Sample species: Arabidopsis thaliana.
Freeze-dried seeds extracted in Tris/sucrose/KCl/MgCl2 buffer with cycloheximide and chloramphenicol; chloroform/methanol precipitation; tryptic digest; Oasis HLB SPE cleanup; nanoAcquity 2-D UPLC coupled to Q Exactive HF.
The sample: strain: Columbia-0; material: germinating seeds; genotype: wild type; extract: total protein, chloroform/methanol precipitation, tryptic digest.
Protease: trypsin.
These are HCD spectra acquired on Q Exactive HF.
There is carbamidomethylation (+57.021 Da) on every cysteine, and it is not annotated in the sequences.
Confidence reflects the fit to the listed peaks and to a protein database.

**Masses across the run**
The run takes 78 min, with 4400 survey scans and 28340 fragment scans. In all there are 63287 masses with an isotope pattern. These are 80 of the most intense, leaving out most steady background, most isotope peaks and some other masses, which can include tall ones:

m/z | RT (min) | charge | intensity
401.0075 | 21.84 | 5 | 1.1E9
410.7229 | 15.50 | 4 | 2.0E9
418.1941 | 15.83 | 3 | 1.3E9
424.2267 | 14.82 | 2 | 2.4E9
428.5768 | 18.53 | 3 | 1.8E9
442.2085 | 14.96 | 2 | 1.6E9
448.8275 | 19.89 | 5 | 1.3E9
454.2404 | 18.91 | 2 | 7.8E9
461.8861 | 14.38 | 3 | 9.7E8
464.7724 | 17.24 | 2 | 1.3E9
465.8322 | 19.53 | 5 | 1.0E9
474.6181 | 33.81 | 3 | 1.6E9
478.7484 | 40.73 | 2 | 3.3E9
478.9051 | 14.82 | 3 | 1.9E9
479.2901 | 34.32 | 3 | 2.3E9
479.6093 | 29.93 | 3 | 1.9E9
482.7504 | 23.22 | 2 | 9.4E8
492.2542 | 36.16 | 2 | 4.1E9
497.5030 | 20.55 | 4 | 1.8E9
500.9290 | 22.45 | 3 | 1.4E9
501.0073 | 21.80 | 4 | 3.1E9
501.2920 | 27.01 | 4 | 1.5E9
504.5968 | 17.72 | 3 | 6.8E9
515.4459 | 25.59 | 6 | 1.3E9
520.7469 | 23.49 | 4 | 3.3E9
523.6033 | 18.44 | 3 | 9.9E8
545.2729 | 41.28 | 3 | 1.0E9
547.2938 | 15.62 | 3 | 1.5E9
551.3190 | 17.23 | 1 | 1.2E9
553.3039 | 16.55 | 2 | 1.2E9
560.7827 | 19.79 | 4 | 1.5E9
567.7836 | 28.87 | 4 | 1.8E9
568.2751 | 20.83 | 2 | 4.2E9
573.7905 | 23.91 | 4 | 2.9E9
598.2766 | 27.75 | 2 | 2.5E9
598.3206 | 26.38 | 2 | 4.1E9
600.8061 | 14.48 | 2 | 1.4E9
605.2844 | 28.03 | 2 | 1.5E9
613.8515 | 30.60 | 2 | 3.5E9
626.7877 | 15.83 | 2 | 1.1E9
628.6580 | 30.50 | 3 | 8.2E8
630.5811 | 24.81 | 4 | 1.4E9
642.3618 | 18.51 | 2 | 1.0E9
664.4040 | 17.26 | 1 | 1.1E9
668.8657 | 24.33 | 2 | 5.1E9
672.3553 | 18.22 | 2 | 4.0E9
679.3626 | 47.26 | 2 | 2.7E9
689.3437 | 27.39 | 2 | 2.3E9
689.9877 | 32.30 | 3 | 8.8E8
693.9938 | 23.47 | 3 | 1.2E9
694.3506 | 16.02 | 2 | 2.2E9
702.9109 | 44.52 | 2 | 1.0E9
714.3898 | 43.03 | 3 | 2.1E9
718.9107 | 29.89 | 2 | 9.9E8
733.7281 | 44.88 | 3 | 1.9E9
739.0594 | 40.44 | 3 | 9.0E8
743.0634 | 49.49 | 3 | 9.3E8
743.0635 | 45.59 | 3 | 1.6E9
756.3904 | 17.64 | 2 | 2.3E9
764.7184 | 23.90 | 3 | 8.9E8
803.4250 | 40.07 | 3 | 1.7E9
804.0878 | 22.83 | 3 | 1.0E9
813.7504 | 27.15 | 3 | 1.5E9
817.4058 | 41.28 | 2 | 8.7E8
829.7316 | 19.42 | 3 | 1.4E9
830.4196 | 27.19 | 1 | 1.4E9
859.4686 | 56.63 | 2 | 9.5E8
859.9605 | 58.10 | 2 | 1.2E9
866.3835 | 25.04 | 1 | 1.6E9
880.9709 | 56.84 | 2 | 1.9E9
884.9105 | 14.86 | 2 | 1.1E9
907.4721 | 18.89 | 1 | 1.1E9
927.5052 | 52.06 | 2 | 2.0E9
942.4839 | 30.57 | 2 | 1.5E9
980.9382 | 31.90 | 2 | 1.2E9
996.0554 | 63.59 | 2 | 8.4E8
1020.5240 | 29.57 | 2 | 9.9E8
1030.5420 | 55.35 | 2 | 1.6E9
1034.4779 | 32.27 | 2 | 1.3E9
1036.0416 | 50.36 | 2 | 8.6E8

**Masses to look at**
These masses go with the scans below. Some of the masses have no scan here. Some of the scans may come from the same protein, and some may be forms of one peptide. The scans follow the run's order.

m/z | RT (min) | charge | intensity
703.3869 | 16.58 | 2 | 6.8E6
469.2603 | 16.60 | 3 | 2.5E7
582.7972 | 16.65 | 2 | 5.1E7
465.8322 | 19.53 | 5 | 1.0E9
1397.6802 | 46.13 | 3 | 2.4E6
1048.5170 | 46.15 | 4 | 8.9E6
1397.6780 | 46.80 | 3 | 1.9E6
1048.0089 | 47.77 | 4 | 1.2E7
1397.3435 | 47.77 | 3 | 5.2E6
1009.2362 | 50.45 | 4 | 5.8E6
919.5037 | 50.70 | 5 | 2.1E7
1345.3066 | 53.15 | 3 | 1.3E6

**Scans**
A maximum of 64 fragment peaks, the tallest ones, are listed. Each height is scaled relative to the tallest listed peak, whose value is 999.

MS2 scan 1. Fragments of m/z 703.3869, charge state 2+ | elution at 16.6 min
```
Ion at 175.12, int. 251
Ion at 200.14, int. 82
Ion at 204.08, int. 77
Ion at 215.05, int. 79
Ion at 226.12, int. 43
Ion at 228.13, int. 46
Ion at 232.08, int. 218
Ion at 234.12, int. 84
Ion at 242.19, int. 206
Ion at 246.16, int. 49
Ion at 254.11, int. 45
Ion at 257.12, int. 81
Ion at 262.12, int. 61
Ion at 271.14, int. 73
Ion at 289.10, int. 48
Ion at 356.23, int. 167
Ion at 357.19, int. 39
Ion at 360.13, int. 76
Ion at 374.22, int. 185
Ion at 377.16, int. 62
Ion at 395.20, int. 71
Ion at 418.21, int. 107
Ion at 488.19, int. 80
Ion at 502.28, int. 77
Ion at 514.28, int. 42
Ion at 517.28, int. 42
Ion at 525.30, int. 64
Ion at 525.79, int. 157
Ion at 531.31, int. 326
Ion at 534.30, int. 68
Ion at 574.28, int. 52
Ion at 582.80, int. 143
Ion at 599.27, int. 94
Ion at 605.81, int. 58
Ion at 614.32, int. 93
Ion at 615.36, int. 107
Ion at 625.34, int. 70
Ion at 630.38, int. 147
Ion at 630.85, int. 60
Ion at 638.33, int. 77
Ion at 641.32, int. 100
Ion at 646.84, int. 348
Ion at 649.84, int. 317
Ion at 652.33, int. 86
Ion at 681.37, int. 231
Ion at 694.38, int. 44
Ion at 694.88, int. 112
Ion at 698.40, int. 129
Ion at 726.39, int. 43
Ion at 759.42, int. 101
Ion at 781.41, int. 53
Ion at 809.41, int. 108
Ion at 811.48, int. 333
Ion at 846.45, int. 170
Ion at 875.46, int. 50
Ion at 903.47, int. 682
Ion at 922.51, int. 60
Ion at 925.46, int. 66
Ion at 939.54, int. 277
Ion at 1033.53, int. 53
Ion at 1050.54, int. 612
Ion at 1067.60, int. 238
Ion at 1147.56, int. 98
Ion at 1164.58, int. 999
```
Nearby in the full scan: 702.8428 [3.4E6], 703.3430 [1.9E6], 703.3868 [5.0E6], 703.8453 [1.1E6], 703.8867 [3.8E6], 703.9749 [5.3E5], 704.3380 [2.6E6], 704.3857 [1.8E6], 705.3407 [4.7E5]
Best hit: IKNFGSEVPMKR
Probability correct: 99%
Protein: NADPH-dependent aldehyde reductase 1, chloroplastic (ChlADR1, Q9FZ42)
Ion assignments:
y1: 175.12
NF-CO internal: 234.12
b2: 242.19
NF internal: 262.12
b3: 356.23
PMK internal: 357.19
y4-NH3: 514.28
y4: 531.31
y10-NH3²⁺: 574.28
y10²⁺: 582.80
y5: 630.38
y11-NH3²⁺: 638.33
y11²⁺: 646.84
precursor-H2O²⁺: 694.38
precursor-NH3²⁺: 694.88
y6: 759.42
y7: 846.45
b8: 875.46
y8: 903.47
y9: 1050.54
y10-NH3: 1147.56
y10: 1164.58

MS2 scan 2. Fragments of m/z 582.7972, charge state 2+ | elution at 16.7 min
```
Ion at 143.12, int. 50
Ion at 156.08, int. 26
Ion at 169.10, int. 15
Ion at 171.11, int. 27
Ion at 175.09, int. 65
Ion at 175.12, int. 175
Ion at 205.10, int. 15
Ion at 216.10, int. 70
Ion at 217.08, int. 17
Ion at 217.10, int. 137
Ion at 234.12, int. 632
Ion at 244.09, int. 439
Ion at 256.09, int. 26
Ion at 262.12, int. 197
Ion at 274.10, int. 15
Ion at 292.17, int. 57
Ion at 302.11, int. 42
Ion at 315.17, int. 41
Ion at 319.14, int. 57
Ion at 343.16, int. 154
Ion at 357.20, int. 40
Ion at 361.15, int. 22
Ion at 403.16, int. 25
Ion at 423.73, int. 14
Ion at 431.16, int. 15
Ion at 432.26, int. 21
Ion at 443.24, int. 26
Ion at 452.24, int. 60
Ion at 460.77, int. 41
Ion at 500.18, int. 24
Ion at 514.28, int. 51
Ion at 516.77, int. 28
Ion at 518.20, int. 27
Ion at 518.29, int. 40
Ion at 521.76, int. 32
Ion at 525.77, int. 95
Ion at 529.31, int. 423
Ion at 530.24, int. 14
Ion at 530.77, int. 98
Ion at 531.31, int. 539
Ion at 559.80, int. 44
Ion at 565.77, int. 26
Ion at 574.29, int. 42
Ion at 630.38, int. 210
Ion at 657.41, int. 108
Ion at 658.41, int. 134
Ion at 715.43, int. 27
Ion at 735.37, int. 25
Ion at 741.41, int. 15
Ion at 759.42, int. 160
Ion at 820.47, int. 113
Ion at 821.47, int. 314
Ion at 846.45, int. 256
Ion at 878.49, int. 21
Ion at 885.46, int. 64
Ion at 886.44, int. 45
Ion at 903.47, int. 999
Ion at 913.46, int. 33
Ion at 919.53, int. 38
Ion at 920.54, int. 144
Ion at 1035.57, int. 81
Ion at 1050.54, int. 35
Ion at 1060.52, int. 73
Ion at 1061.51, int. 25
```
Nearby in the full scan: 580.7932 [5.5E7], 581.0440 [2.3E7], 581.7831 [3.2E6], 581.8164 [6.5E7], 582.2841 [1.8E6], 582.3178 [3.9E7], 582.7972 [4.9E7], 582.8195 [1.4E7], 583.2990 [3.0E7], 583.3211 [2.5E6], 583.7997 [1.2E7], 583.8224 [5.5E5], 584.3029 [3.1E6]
Against scan 1, the neutral mass is about 241.18 Da lighter. The peaks in common include that scan's y1, y4, y5, y6, y7, y8 and y9.
Best hit: NFGSEVPMKR
Probability correct: 99%
Protein: NADPH-dependent aldehyde reductase 1, chloroplastic (ChlADR1, Q9FZ42)
Ion assignments:
y1: 175.12
FG internal: 205.10
SE internal: 217.08
a2: 234.12
GSE-H2O internal: 256.09
b2: 262.12
GSE internal: 274.10
b3-NH3: 302.11
b3: 319.14
PMK internal: 357.20
y7²⁺: 423.73
y8-H2O²⁺: 443.24
y8²⁺: 452.24
y4-NH3: 514.28
y9-H2O²⁺: 516.77
y9²⁺: 525.77
y4: 531.31
precursor-NH3²⁺: 574.29
y5: 630.38
y6-H2O: 741.41
y6: 759.42
y7: 846.45
y8-H2O: 885.46
y8-NH3: 886.44
y8: 903.47
y9: 1050.54

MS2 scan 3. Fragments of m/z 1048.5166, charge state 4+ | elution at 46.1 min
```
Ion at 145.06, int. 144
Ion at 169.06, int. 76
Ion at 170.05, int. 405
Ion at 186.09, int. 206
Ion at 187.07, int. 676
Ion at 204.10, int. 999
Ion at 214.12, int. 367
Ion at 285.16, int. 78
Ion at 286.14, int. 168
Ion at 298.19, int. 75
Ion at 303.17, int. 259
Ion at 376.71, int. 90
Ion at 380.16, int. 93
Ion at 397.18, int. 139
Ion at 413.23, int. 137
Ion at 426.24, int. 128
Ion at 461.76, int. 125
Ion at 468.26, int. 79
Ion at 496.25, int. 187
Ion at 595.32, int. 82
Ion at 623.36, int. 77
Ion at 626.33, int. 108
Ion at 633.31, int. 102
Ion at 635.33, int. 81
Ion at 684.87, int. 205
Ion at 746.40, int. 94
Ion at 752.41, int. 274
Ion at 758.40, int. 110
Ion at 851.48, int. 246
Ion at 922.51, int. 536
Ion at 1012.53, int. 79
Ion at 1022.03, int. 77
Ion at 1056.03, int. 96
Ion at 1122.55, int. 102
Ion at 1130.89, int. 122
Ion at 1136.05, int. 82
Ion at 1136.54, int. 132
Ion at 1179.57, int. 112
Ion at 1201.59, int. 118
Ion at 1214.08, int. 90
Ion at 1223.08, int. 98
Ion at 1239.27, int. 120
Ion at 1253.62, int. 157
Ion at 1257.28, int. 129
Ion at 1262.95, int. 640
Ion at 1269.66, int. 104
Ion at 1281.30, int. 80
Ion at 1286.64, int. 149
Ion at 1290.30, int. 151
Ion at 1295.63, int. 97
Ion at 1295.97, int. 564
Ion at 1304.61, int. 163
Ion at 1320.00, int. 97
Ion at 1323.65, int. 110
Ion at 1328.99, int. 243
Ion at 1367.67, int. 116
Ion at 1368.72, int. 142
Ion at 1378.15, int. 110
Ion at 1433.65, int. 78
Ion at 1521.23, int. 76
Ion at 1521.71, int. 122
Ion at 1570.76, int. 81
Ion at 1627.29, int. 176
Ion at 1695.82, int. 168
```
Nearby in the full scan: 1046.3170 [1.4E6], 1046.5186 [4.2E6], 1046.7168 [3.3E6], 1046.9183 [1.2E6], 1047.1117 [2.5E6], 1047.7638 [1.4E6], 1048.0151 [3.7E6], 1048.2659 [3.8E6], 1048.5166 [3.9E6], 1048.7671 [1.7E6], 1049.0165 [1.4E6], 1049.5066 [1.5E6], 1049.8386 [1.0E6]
Best hit: RAGQPIEVAPSYVFLACNHCSSYFTGQVLHPNGGAVVNA selected as M+3
Probability correct: 65%
Not ruled out: RAGQPIEVAPSYVFLACNHCSSYFTGQVLHPN(deam)GGAVVNA selected as M+2 (confidence 30%)
Protein: NADPH-dependent aldehyde reductase 1, chloroplastic (ChlADR1, Q9FZ42)
Ion assignments for the first candidate:
y2-H2O: 186.09
y2-NH3: 187.07
y2: 204.10
VN internal: 214.12
y3-H2O: 285.16
y3-NH3: 286.14
y3: 303.17
b7²⁺: 376.71
PNGGA internal: 397.18
b4: 413.23
b8²⁺: 426.24
b9²⁺: 461.76
PNGGAV internal: 496.25
b6: 623.36
b12-H2O²⁺: 626.33
b12²⁺: 635.33
b13²⁺: 684.87
b7: 752.41
b14²⁺: 758.40
b8: 851.48
b9: 922.51
b19²⁺: 1056.03
b30³⁺: 1130.89
b20²⁺: 1136.05
b20²⁺ iso1: 1136.54
b21²⁺: 1179.57
b22-H2O²⁺: 1214.08
b22²⁺: 1223.08
b34³⁺: 1239.27
b35³⁺: 1262.95
b12: 1269.66
b36³⁺: 1295.97
b23²⁺: 1304.61
b37³⁺: 1328.99
b13: 1368.72
b24²⁺: 1378.15
b27²⁺: 1521.23
b28²⁺: 1570.76
b29²⁺: 1627.29
b30²⁺: 1695.82

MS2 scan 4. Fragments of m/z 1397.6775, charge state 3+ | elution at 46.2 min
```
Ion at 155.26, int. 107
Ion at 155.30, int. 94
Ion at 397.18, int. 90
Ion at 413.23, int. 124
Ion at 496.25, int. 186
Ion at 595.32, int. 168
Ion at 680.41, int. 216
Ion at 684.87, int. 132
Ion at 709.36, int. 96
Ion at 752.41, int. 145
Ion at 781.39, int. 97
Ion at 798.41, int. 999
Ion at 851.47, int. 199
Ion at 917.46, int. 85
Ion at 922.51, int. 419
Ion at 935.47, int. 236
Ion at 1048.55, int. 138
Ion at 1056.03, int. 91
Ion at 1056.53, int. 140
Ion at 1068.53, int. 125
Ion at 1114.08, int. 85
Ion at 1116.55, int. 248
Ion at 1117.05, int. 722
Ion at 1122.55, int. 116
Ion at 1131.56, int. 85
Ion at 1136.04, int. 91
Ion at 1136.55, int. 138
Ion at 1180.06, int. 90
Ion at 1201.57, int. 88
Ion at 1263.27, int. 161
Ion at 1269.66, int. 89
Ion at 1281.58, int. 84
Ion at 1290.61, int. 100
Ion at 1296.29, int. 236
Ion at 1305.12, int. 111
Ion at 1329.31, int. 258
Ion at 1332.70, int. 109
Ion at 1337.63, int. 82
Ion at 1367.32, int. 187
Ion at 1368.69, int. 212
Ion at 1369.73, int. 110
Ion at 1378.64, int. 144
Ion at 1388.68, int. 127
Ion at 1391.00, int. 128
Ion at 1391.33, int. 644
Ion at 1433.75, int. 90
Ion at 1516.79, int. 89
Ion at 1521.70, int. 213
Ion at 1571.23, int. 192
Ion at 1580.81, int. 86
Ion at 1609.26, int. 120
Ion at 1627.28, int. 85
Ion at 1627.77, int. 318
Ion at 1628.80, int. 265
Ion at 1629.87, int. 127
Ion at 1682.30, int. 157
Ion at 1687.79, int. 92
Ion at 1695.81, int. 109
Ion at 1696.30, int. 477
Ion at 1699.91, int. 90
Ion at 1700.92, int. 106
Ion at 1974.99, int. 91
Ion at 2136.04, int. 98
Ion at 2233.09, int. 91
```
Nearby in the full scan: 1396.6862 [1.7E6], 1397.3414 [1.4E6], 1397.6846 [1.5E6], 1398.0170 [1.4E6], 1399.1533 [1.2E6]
Best hit: RAGQPIEVAPSYVFLACN(deam)HCSSYFTGQVLHPNGGAVVNA selected as M+2
Probability correct: 90%
Protein: NADPH-dependent aldehyde reductase 1, chloroplastic (ChlADR1, Q9FZ42)
Ion assignments:
PNGGA internal: 397.18
b4: 413.23
PNGGAV internal: 496.25
b13²⁺: 684.87
b7: 752.41
y9-NH3: 781.39
y9: 798.41
b8: 851.47
b9: 922.51
y10: 935.47
y11: 1048.55
b20²⁺: 1136.55
b21²⁺: 1180.06
b12: 1269.66
y14: 1332.70
b24²⁺: 1378.64
precursor-H2O³⁺: 1391.00
precursor-NH3³⁺: 1391.33
y15: 1433.75
b27²⁺: 1521.70
b28²⁺: 1571.23
y16: 1580.81
b29²⁺: 1627.77
b30-NH3²⁺: 1687.79
b30²⁺: 1696.30
b16: 1699.91
b16 iso1: 1700.92
b18: 1974.99

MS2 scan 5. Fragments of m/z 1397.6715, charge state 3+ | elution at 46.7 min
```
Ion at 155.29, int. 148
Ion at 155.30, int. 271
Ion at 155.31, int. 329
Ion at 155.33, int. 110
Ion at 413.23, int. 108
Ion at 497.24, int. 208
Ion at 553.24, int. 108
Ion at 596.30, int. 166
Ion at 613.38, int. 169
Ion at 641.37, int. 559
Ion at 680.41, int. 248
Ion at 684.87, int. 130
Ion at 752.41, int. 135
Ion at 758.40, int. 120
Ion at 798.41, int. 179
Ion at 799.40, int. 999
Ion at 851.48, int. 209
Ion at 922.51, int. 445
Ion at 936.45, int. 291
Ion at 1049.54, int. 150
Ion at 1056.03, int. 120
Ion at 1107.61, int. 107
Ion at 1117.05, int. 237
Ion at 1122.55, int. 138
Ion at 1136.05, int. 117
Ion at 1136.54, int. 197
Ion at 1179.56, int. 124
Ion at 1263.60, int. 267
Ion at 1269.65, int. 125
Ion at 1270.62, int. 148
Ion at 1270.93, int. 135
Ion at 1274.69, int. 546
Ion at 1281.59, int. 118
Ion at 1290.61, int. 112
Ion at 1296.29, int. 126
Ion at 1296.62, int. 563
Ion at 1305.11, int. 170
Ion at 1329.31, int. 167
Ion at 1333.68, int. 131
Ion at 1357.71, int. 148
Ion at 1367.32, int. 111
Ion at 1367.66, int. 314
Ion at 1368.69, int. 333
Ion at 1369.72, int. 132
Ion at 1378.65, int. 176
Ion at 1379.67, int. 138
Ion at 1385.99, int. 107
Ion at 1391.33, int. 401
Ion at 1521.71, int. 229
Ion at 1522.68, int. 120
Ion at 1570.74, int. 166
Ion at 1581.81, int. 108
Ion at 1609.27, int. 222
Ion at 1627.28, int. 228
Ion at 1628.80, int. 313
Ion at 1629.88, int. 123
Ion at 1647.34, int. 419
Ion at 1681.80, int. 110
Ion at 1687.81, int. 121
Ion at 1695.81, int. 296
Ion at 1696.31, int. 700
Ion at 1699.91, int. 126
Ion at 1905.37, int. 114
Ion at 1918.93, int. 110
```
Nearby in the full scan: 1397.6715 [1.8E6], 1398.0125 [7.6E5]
Best hit: RAGQPIEVAPSYVFLACNHCSSYFTGQVLHPN(deam)GGAVVNA selected as M+2
Probability correct: 70%
Not ruled out: RAGQPIEVAPSYVFLACNHCSSYFTGQVLHPNGGAVVN(deam)A selected as M+2 (confidence 20%)
Protein: NADPH-dependent aldehyde reductase 1, chloroplastic (ChlADR1, Q9FZ42)
Ion assignments for the first candidate:
b4: 413.23
SYVF internal: 497.24
b13²⁺: 684.87
b7: 752.41
b14²⁺: 758.40
y9: 799.40
b8: 851.48
b9: 922.51
y10: 936.45
y11: 1049.54
b19²⁺: 1056.03
b20²⁺: 1136.05
b20²⁺ iso1: 1136.54
b21²⁺: 1179.56
b12: 1269.65
y14: 1333.68
precursor-NH3³⁺: 1391.33
b28²⁺: 1570.74
y16: 1581.81
b29²⁺: 1627.28
b30²⁺: 1695.81
b30²⁺ iso1: 1696.31
b16: 1699.91
y19: 1918.93

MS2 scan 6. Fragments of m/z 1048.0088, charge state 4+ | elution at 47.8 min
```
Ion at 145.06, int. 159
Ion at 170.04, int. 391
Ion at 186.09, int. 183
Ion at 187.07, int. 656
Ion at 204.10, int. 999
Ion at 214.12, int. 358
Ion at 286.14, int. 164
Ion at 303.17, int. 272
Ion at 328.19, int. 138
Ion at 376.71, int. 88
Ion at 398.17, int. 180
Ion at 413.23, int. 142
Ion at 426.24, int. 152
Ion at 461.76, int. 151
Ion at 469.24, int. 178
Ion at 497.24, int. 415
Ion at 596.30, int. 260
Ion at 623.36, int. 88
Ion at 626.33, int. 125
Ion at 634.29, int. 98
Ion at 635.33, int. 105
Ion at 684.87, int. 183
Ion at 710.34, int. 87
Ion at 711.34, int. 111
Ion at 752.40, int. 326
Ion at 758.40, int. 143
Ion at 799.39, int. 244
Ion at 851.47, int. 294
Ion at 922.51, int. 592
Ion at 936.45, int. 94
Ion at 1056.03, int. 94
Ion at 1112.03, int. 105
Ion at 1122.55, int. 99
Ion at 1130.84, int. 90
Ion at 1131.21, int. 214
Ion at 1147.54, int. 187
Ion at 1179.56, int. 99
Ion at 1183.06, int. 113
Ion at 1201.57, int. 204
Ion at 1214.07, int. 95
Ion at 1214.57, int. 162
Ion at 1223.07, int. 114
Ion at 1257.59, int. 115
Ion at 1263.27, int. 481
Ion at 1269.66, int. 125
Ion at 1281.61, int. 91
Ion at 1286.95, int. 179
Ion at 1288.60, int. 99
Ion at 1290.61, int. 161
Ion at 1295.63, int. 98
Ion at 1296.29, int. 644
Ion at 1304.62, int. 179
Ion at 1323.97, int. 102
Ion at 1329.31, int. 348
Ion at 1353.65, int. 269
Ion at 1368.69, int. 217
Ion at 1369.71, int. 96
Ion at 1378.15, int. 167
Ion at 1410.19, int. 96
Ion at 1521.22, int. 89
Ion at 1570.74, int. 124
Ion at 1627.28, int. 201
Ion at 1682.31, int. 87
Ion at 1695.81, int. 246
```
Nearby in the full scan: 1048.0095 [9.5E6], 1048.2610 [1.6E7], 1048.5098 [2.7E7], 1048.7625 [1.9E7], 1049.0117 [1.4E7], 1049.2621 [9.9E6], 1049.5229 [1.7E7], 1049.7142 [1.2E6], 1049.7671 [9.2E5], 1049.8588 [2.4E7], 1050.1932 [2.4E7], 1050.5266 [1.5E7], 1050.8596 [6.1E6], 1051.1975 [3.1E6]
Best hit: RAGQPIEVAPSYVFLACNHCSSYFTGQVLHPN(deam)GGAVVNA
Probability correct: 90%
Protein: NADPH-dependent aldehyde reductase 1, chloroplastic (ChlADR1, Q9FZ42)
Ion assignments:
y2-H2O: 186.09
y2-NH3: 187.07
y2: 204.10
VN internal: 214.12
y3-NH3: 286.14
y3: 303.17
b7²⁺: 376.71
PN(deam)GGA internal: 398.17
b4: 413.23
b8²⁺: 426.24
b9²⁺: 461.76
PN(deam)GGAV internal: 497.24
b6: 623.36
b12-H2O²⁺: 626.33
b12²⁺: 635.33
b13²⁺: 684.87
b7: 752.40
b14²⁺: 758.40
y9: 799.39
b8: 851.47
b9: 922.51
y10: 936.45
b19²⁺: 1056.03
b21²⁺: 1179.56
b32³⁺: 1201.57
b22-H2O²⁺: 1214.07
b22-NH3²⁺: 1214.57
b22²⁺: 1223.07
b35³⁺: 1263.27
b12: 1269.66
b36³⁺: 1296.29
b23²⁺: 1304.62
b37³⁺: 1329.31
b24²⁺: 1378.15
b27²⁺: 1521.22
b28²⁺: 1570.74
b29²⁺: 1627.28
b30²⁺: 1695.81

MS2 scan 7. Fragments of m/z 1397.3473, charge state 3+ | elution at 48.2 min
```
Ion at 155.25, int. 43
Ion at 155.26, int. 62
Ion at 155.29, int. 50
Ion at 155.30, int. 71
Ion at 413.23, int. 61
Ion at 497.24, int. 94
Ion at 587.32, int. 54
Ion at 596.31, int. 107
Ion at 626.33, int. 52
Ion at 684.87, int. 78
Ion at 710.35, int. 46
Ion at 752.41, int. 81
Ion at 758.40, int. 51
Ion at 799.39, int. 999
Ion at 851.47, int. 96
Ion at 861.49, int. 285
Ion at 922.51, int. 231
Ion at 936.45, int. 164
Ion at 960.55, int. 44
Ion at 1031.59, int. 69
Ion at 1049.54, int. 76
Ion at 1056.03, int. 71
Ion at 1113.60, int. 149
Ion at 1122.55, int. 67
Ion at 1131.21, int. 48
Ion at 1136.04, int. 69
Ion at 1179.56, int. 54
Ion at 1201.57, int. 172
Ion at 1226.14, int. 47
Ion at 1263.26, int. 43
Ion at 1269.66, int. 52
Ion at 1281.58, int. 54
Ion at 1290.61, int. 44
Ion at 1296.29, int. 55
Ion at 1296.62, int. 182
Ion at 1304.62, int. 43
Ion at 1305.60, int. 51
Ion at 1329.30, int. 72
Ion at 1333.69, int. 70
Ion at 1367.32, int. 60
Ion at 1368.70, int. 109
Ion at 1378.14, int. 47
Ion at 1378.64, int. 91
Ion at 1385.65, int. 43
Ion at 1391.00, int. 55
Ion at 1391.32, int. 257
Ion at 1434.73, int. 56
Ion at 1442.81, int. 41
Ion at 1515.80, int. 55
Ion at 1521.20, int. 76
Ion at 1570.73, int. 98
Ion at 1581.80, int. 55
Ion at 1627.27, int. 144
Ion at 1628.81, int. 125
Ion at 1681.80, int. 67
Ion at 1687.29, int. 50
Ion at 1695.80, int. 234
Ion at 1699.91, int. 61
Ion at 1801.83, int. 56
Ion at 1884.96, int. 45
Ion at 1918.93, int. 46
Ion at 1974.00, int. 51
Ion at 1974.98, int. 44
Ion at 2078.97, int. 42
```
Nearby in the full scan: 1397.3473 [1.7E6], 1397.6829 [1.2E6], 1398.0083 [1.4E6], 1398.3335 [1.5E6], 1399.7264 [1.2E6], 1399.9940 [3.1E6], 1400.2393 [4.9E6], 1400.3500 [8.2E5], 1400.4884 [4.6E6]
Best hit: RAGQPIEVAPSYVFLACNHCSSYFTGQVLHPNGGAVVN(deam)A selected as M+1
Probability correct: 90%
Protein: NADPH-dependent aldehyde reductase 1, chloroplastic (ChlADR1, Q9FZ42)
Ion assignments:
b4: 413.23
b12-H2O²⁺: 626.33
b13²⁺: 684.87
b7: 752.41
b14²⁺: 758.40
y9: 799.39
b8: 851.47
b9: 922.51
y10: 936.45
y11: 1049.54
b19²⁺: 1056.03
b20²⁺: 1136.04
b21²⁺: 1179.56
b12: 1269.66
b23²⁺: 1304.62
y14: 1333.69
b24²⁺: 1378.14
b24²⁺ iso1: 1378.64
precursor-H2O³⁺: 1391.00
precursor-NH3³⁺: 1391.32
y15: 1434.73
b14: 1515.80
b27²⁺: 1521.20
b28²⁺: 1570.73
y16: 1581.80
b29²⁺: 1627.27
b30-NH3²⁺: 1687.29
b30²⁺: 1695.80
b16: 1699.91
y19: 1918.93
b18: 1974.00
y20: 2078.97

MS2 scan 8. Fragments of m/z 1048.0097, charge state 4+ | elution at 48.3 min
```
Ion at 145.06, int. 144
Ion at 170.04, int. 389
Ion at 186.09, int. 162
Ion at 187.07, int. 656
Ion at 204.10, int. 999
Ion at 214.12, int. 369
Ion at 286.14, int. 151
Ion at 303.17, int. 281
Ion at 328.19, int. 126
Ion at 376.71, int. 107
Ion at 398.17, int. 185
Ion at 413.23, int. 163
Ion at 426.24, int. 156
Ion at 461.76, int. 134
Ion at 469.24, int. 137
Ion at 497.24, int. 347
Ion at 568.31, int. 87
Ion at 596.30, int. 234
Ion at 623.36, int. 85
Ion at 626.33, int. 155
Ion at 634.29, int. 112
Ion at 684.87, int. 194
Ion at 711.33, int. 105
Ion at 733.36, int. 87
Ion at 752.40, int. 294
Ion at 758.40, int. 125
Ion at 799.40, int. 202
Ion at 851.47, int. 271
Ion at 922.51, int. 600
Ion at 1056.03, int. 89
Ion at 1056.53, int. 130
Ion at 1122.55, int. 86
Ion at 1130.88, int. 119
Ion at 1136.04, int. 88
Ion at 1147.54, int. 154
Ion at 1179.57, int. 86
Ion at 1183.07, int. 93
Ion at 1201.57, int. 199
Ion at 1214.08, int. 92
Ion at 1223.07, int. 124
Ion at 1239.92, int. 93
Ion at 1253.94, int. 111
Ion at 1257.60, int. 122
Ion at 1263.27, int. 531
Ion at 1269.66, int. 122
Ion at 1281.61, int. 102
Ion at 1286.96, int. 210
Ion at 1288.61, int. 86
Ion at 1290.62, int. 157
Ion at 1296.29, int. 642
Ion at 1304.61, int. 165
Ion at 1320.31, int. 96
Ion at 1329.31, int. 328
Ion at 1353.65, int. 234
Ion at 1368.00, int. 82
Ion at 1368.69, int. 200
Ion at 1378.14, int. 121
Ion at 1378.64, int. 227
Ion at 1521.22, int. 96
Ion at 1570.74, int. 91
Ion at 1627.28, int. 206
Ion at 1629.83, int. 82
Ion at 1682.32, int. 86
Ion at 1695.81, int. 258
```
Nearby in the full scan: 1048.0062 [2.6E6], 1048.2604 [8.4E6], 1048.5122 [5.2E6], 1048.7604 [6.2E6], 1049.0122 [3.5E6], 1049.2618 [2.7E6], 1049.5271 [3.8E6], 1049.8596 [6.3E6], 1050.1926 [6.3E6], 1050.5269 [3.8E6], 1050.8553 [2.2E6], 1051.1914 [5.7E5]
The same precursor as scan 6. Shared peaks include that scan's b30²⁺, b32³⁺, b35³⁺, b36³⁺, b37³⁺, y2, y3 and y9.
Best hit: RAGQPIEVAPSYVFLACNHCSSYFTGQVLHPN(deam)GGAVVNA
Probability correct: 90%
Protein: NADPH-dependent aldehyde reductase 1, chloroplastic (ChlADR1, Q9FZ42)
Ion assignments:
y2-H2O: 186.09
y2-NH3: 187.07
y2: 204.10
VN internal: 214.12
y3-NH3: 286.14
y3: 303.17
b7²⁺: 376.71
PN(deam)GGA internal: 398.17
b4: 413.23
b8²⁺: 426.24
b9²⁺: 461.76
PN(deam)GGAV internal: 497.24
b6: 623.36
b12-H2O²⁺: 626.33
b13²⁺: 684.87
b7: 752.40
b14²⁺: 758.40
y9: 799.40
b8: 851.47
b9: 922.51
b19²⁺: 1056.03
b19²⁺ iso1: 1056.53
b30³⁺: 1130.88
b20²⁺: 1136.04
b21²⁺: 1179.57
b32³⁺: 1201.57
b22-H2O²⁺: 1214.08
b22²⁺: 1223.07
b35³⁺: 1263.27
b12: 1269.66
b36³⁺: 1296.29
b23²⁺: 1304.61
b37³⁺: 1329.31
b24²⁺: 1378.14
b24²⁺ iso1: 1378.64
b27²⁺: 1521.22
b28²⁺: 1570.74
b29²⁺: 1627.28
b30²⁺: 1695.81

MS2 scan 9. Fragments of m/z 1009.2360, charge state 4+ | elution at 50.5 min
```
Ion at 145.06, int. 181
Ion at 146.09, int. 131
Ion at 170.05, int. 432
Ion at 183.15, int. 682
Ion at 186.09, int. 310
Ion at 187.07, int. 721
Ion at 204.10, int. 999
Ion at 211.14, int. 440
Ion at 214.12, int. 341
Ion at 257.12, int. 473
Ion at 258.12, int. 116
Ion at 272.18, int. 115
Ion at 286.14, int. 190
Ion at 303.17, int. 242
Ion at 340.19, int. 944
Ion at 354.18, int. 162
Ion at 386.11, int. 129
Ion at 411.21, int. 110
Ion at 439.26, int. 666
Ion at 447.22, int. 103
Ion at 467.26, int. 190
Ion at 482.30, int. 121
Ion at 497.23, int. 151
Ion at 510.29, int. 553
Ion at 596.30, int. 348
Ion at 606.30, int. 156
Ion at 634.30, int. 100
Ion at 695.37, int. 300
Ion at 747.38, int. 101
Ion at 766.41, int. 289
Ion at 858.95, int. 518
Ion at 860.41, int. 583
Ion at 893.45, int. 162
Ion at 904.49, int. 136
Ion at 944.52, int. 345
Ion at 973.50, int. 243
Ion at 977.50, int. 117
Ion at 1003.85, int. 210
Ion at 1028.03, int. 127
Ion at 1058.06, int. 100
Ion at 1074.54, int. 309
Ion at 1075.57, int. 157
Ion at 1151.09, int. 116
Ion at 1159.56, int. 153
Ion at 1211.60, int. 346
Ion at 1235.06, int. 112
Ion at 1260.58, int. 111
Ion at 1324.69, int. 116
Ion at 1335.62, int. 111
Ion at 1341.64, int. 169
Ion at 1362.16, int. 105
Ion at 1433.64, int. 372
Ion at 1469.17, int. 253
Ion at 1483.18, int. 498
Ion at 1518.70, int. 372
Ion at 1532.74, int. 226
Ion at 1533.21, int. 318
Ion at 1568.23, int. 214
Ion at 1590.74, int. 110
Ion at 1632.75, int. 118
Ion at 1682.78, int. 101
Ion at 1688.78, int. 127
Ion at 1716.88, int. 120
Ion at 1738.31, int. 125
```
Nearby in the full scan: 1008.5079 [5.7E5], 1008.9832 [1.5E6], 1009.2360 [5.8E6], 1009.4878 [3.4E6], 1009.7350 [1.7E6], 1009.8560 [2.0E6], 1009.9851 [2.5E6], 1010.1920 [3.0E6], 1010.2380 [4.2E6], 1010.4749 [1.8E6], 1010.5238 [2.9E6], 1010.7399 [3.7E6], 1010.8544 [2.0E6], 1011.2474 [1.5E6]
Best hit: AGQPIEVAPSYVFLACNHCSSYFTGQVLHPN(deam)GGAVVNA selected as M+1
Probability correct: 40%
Not ruled out: AGQPIEVAPSYVFLACNHCSSYFTGQVLHPNGGAVVNA selected as M+2 (confidence 10%); AGQPIEVAPSYVFLACN(deam)HCSSYFTGQVLHPNGGAVVNA selected as M+1 (confidence 5%)
Protein: NADPH-dependent aldehyde reductase 1, chloroplastic (ChlADR1, Q9FZ42), if the peptide is right
Ion assignments for the first candidate:
y2-H2O: 186.09
y2-NH3: 187.07
y2: 204.10
b3: 257.12
y3-NH3: 286.14
y3: 303.17
PIE internal: 340.19
b4: 354.18
PIEV internal: 439.26
PSYV internal: 447.22
b5: 467.26
PN(deam)GGAV internal: 497.23
PIEVA internal: 510.29
b6: 596.30
b7: 695.37
b8: 766.41
y28-H2O²⁺: 1533.21

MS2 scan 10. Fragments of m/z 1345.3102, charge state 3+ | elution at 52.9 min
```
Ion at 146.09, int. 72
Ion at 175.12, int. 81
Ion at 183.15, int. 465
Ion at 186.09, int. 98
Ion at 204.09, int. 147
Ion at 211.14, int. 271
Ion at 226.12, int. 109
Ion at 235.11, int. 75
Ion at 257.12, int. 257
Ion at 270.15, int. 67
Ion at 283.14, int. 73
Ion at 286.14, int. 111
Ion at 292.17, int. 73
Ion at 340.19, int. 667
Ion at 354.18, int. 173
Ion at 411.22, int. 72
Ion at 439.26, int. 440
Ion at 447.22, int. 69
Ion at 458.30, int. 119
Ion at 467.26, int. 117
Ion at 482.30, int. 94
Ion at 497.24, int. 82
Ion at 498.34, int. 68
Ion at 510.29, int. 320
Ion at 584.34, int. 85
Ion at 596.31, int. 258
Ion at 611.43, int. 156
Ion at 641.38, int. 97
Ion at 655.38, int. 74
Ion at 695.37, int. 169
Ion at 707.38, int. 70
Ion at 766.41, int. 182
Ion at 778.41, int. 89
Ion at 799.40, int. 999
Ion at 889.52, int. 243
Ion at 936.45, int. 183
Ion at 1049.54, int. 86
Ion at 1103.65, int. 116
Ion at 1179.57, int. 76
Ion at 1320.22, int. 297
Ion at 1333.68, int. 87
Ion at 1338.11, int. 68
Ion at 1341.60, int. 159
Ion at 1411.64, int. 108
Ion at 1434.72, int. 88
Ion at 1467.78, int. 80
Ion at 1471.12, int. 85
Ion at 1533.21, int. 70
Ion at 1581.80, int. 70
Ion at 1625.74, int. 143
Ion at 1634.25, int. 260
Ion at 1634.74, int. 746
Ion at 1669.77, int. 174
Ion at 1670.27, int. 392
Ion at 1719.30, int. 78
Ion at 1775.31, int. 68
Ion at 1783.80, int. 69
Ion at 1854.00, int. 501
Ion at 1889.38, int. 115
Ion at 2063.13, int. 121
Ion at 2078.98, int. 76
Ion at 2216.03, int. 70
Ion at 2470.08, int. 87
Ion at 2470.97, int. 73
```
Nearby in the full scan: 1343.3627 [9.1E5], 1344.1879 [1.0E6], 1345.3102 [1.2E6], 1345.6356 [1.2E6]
Best hit: AGQPIEVAPSYVFLACN(deam)HCSSYFTGQVLHPN(deam)GGAVVNA
Probability correct: 60%
Not ruled out: AGQPIEVAPSYVFLACNHCSSYFTGQVLHPN(deam)GGAVVNA selected as M+1 (confidence 20%)
Protein: NADPH-dependent aldehyde reductase 1, chloroplastic (ChlADR1, Q9FZ42), if the peptide is right
Ion assignments for the first candidate:
PI-CO internal: 183.15
y2-H2O: 186.09
PI internal: 211.14
QP internal: 226.12
b3: 257.12
GQP internal: 283.14
y3-NH3: 286.14
PIE internal: 340.19
b4: 354.18
PIEV internal: 439.26
PSYV internal: 447.22
b5: 467.26
PN(deam)GGAV internal: 497.24
PIEVA internal: 510.29
b6: 596.31
b7: 695.37
PSYVFL internal: 707.38
b8: 766.41
y9: 799.40
y10: 936.45
y11: 1049.54
y14: 1333.68
y25²⁺: 1338.11
y26²⁺: 1411.64
y16: 1581.80
y30-H2O²⁺: 1625.74
y30²⁺: 1634.74
y31²⁺: 1670.27
y33-H2O²⁺: 1775.31
y35²⁺: 1889.38
y20: 2078.98
y21: 2216.03

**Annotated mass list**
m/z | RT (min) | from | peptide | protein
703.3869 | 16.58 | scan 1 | IKNFGSEVPMKR | ChlADR1
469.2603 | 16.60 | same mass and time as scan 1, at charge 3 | IKNFGSEVPMKR | ChlADR1
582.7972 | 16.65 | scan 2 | NFGSEVPMKR | ChlADR1
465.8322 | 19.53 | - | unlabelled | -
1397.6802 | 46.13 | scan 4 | RAGQPIEVAPSYVFLACN(deam)HCSSYFTGQVLHPNGGAVVNA selected as M+2 | ChlADR1
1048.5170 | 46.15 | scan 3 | RAGQPIEVAPSYVFLACNHCSSYFTGQVLHPNGGAVVNA selected as M+3 (uncertain) | ChlADR1
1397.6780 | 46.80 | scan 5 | RAGQPIEVAPSYVFLACNHCSSYFTGQVLHPN(deam)GGAVVNA selected as M+2 (uncertain) | ChlADR1
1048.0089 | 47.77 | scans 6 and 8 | RAGQPIEVAPSYVFLACNHCSSYFTGQVLHPN(deam)GGAVVNA | ChlADR1
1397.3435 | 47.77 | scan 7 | RAGQPIEVAPSYVFLACNHCSSYFTGQVLHPNGGAVVN(deam)A selected as M+1 | ChlADR1
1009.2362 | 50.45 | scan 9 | AGQPIEVAPSYVFLACNHCSSYFTGQVLHPN(deam)GGAVVNA selected as M+1 (only a guess) | ChlADR1, if the peptide is right
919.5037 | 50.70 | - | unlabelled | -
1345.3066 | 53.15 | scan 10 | AGQPIEVAPSYVFLACN(deam)HCSSYFTGQVLHPN(deam)GGAVVNA (uncertain) | ChlADR1, if the peptide is right

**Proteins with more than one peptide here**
- Scans 1, 2, 3, 4, 5, 6, 7 and 8: 3 peptides of NADPH-dependent aldehyde reductase 1, chloroplastic (ChlADR1, Q9FZ42). These scans cover residues 239-288 of its 288 residues. Scans 9 and 10 may belong here too.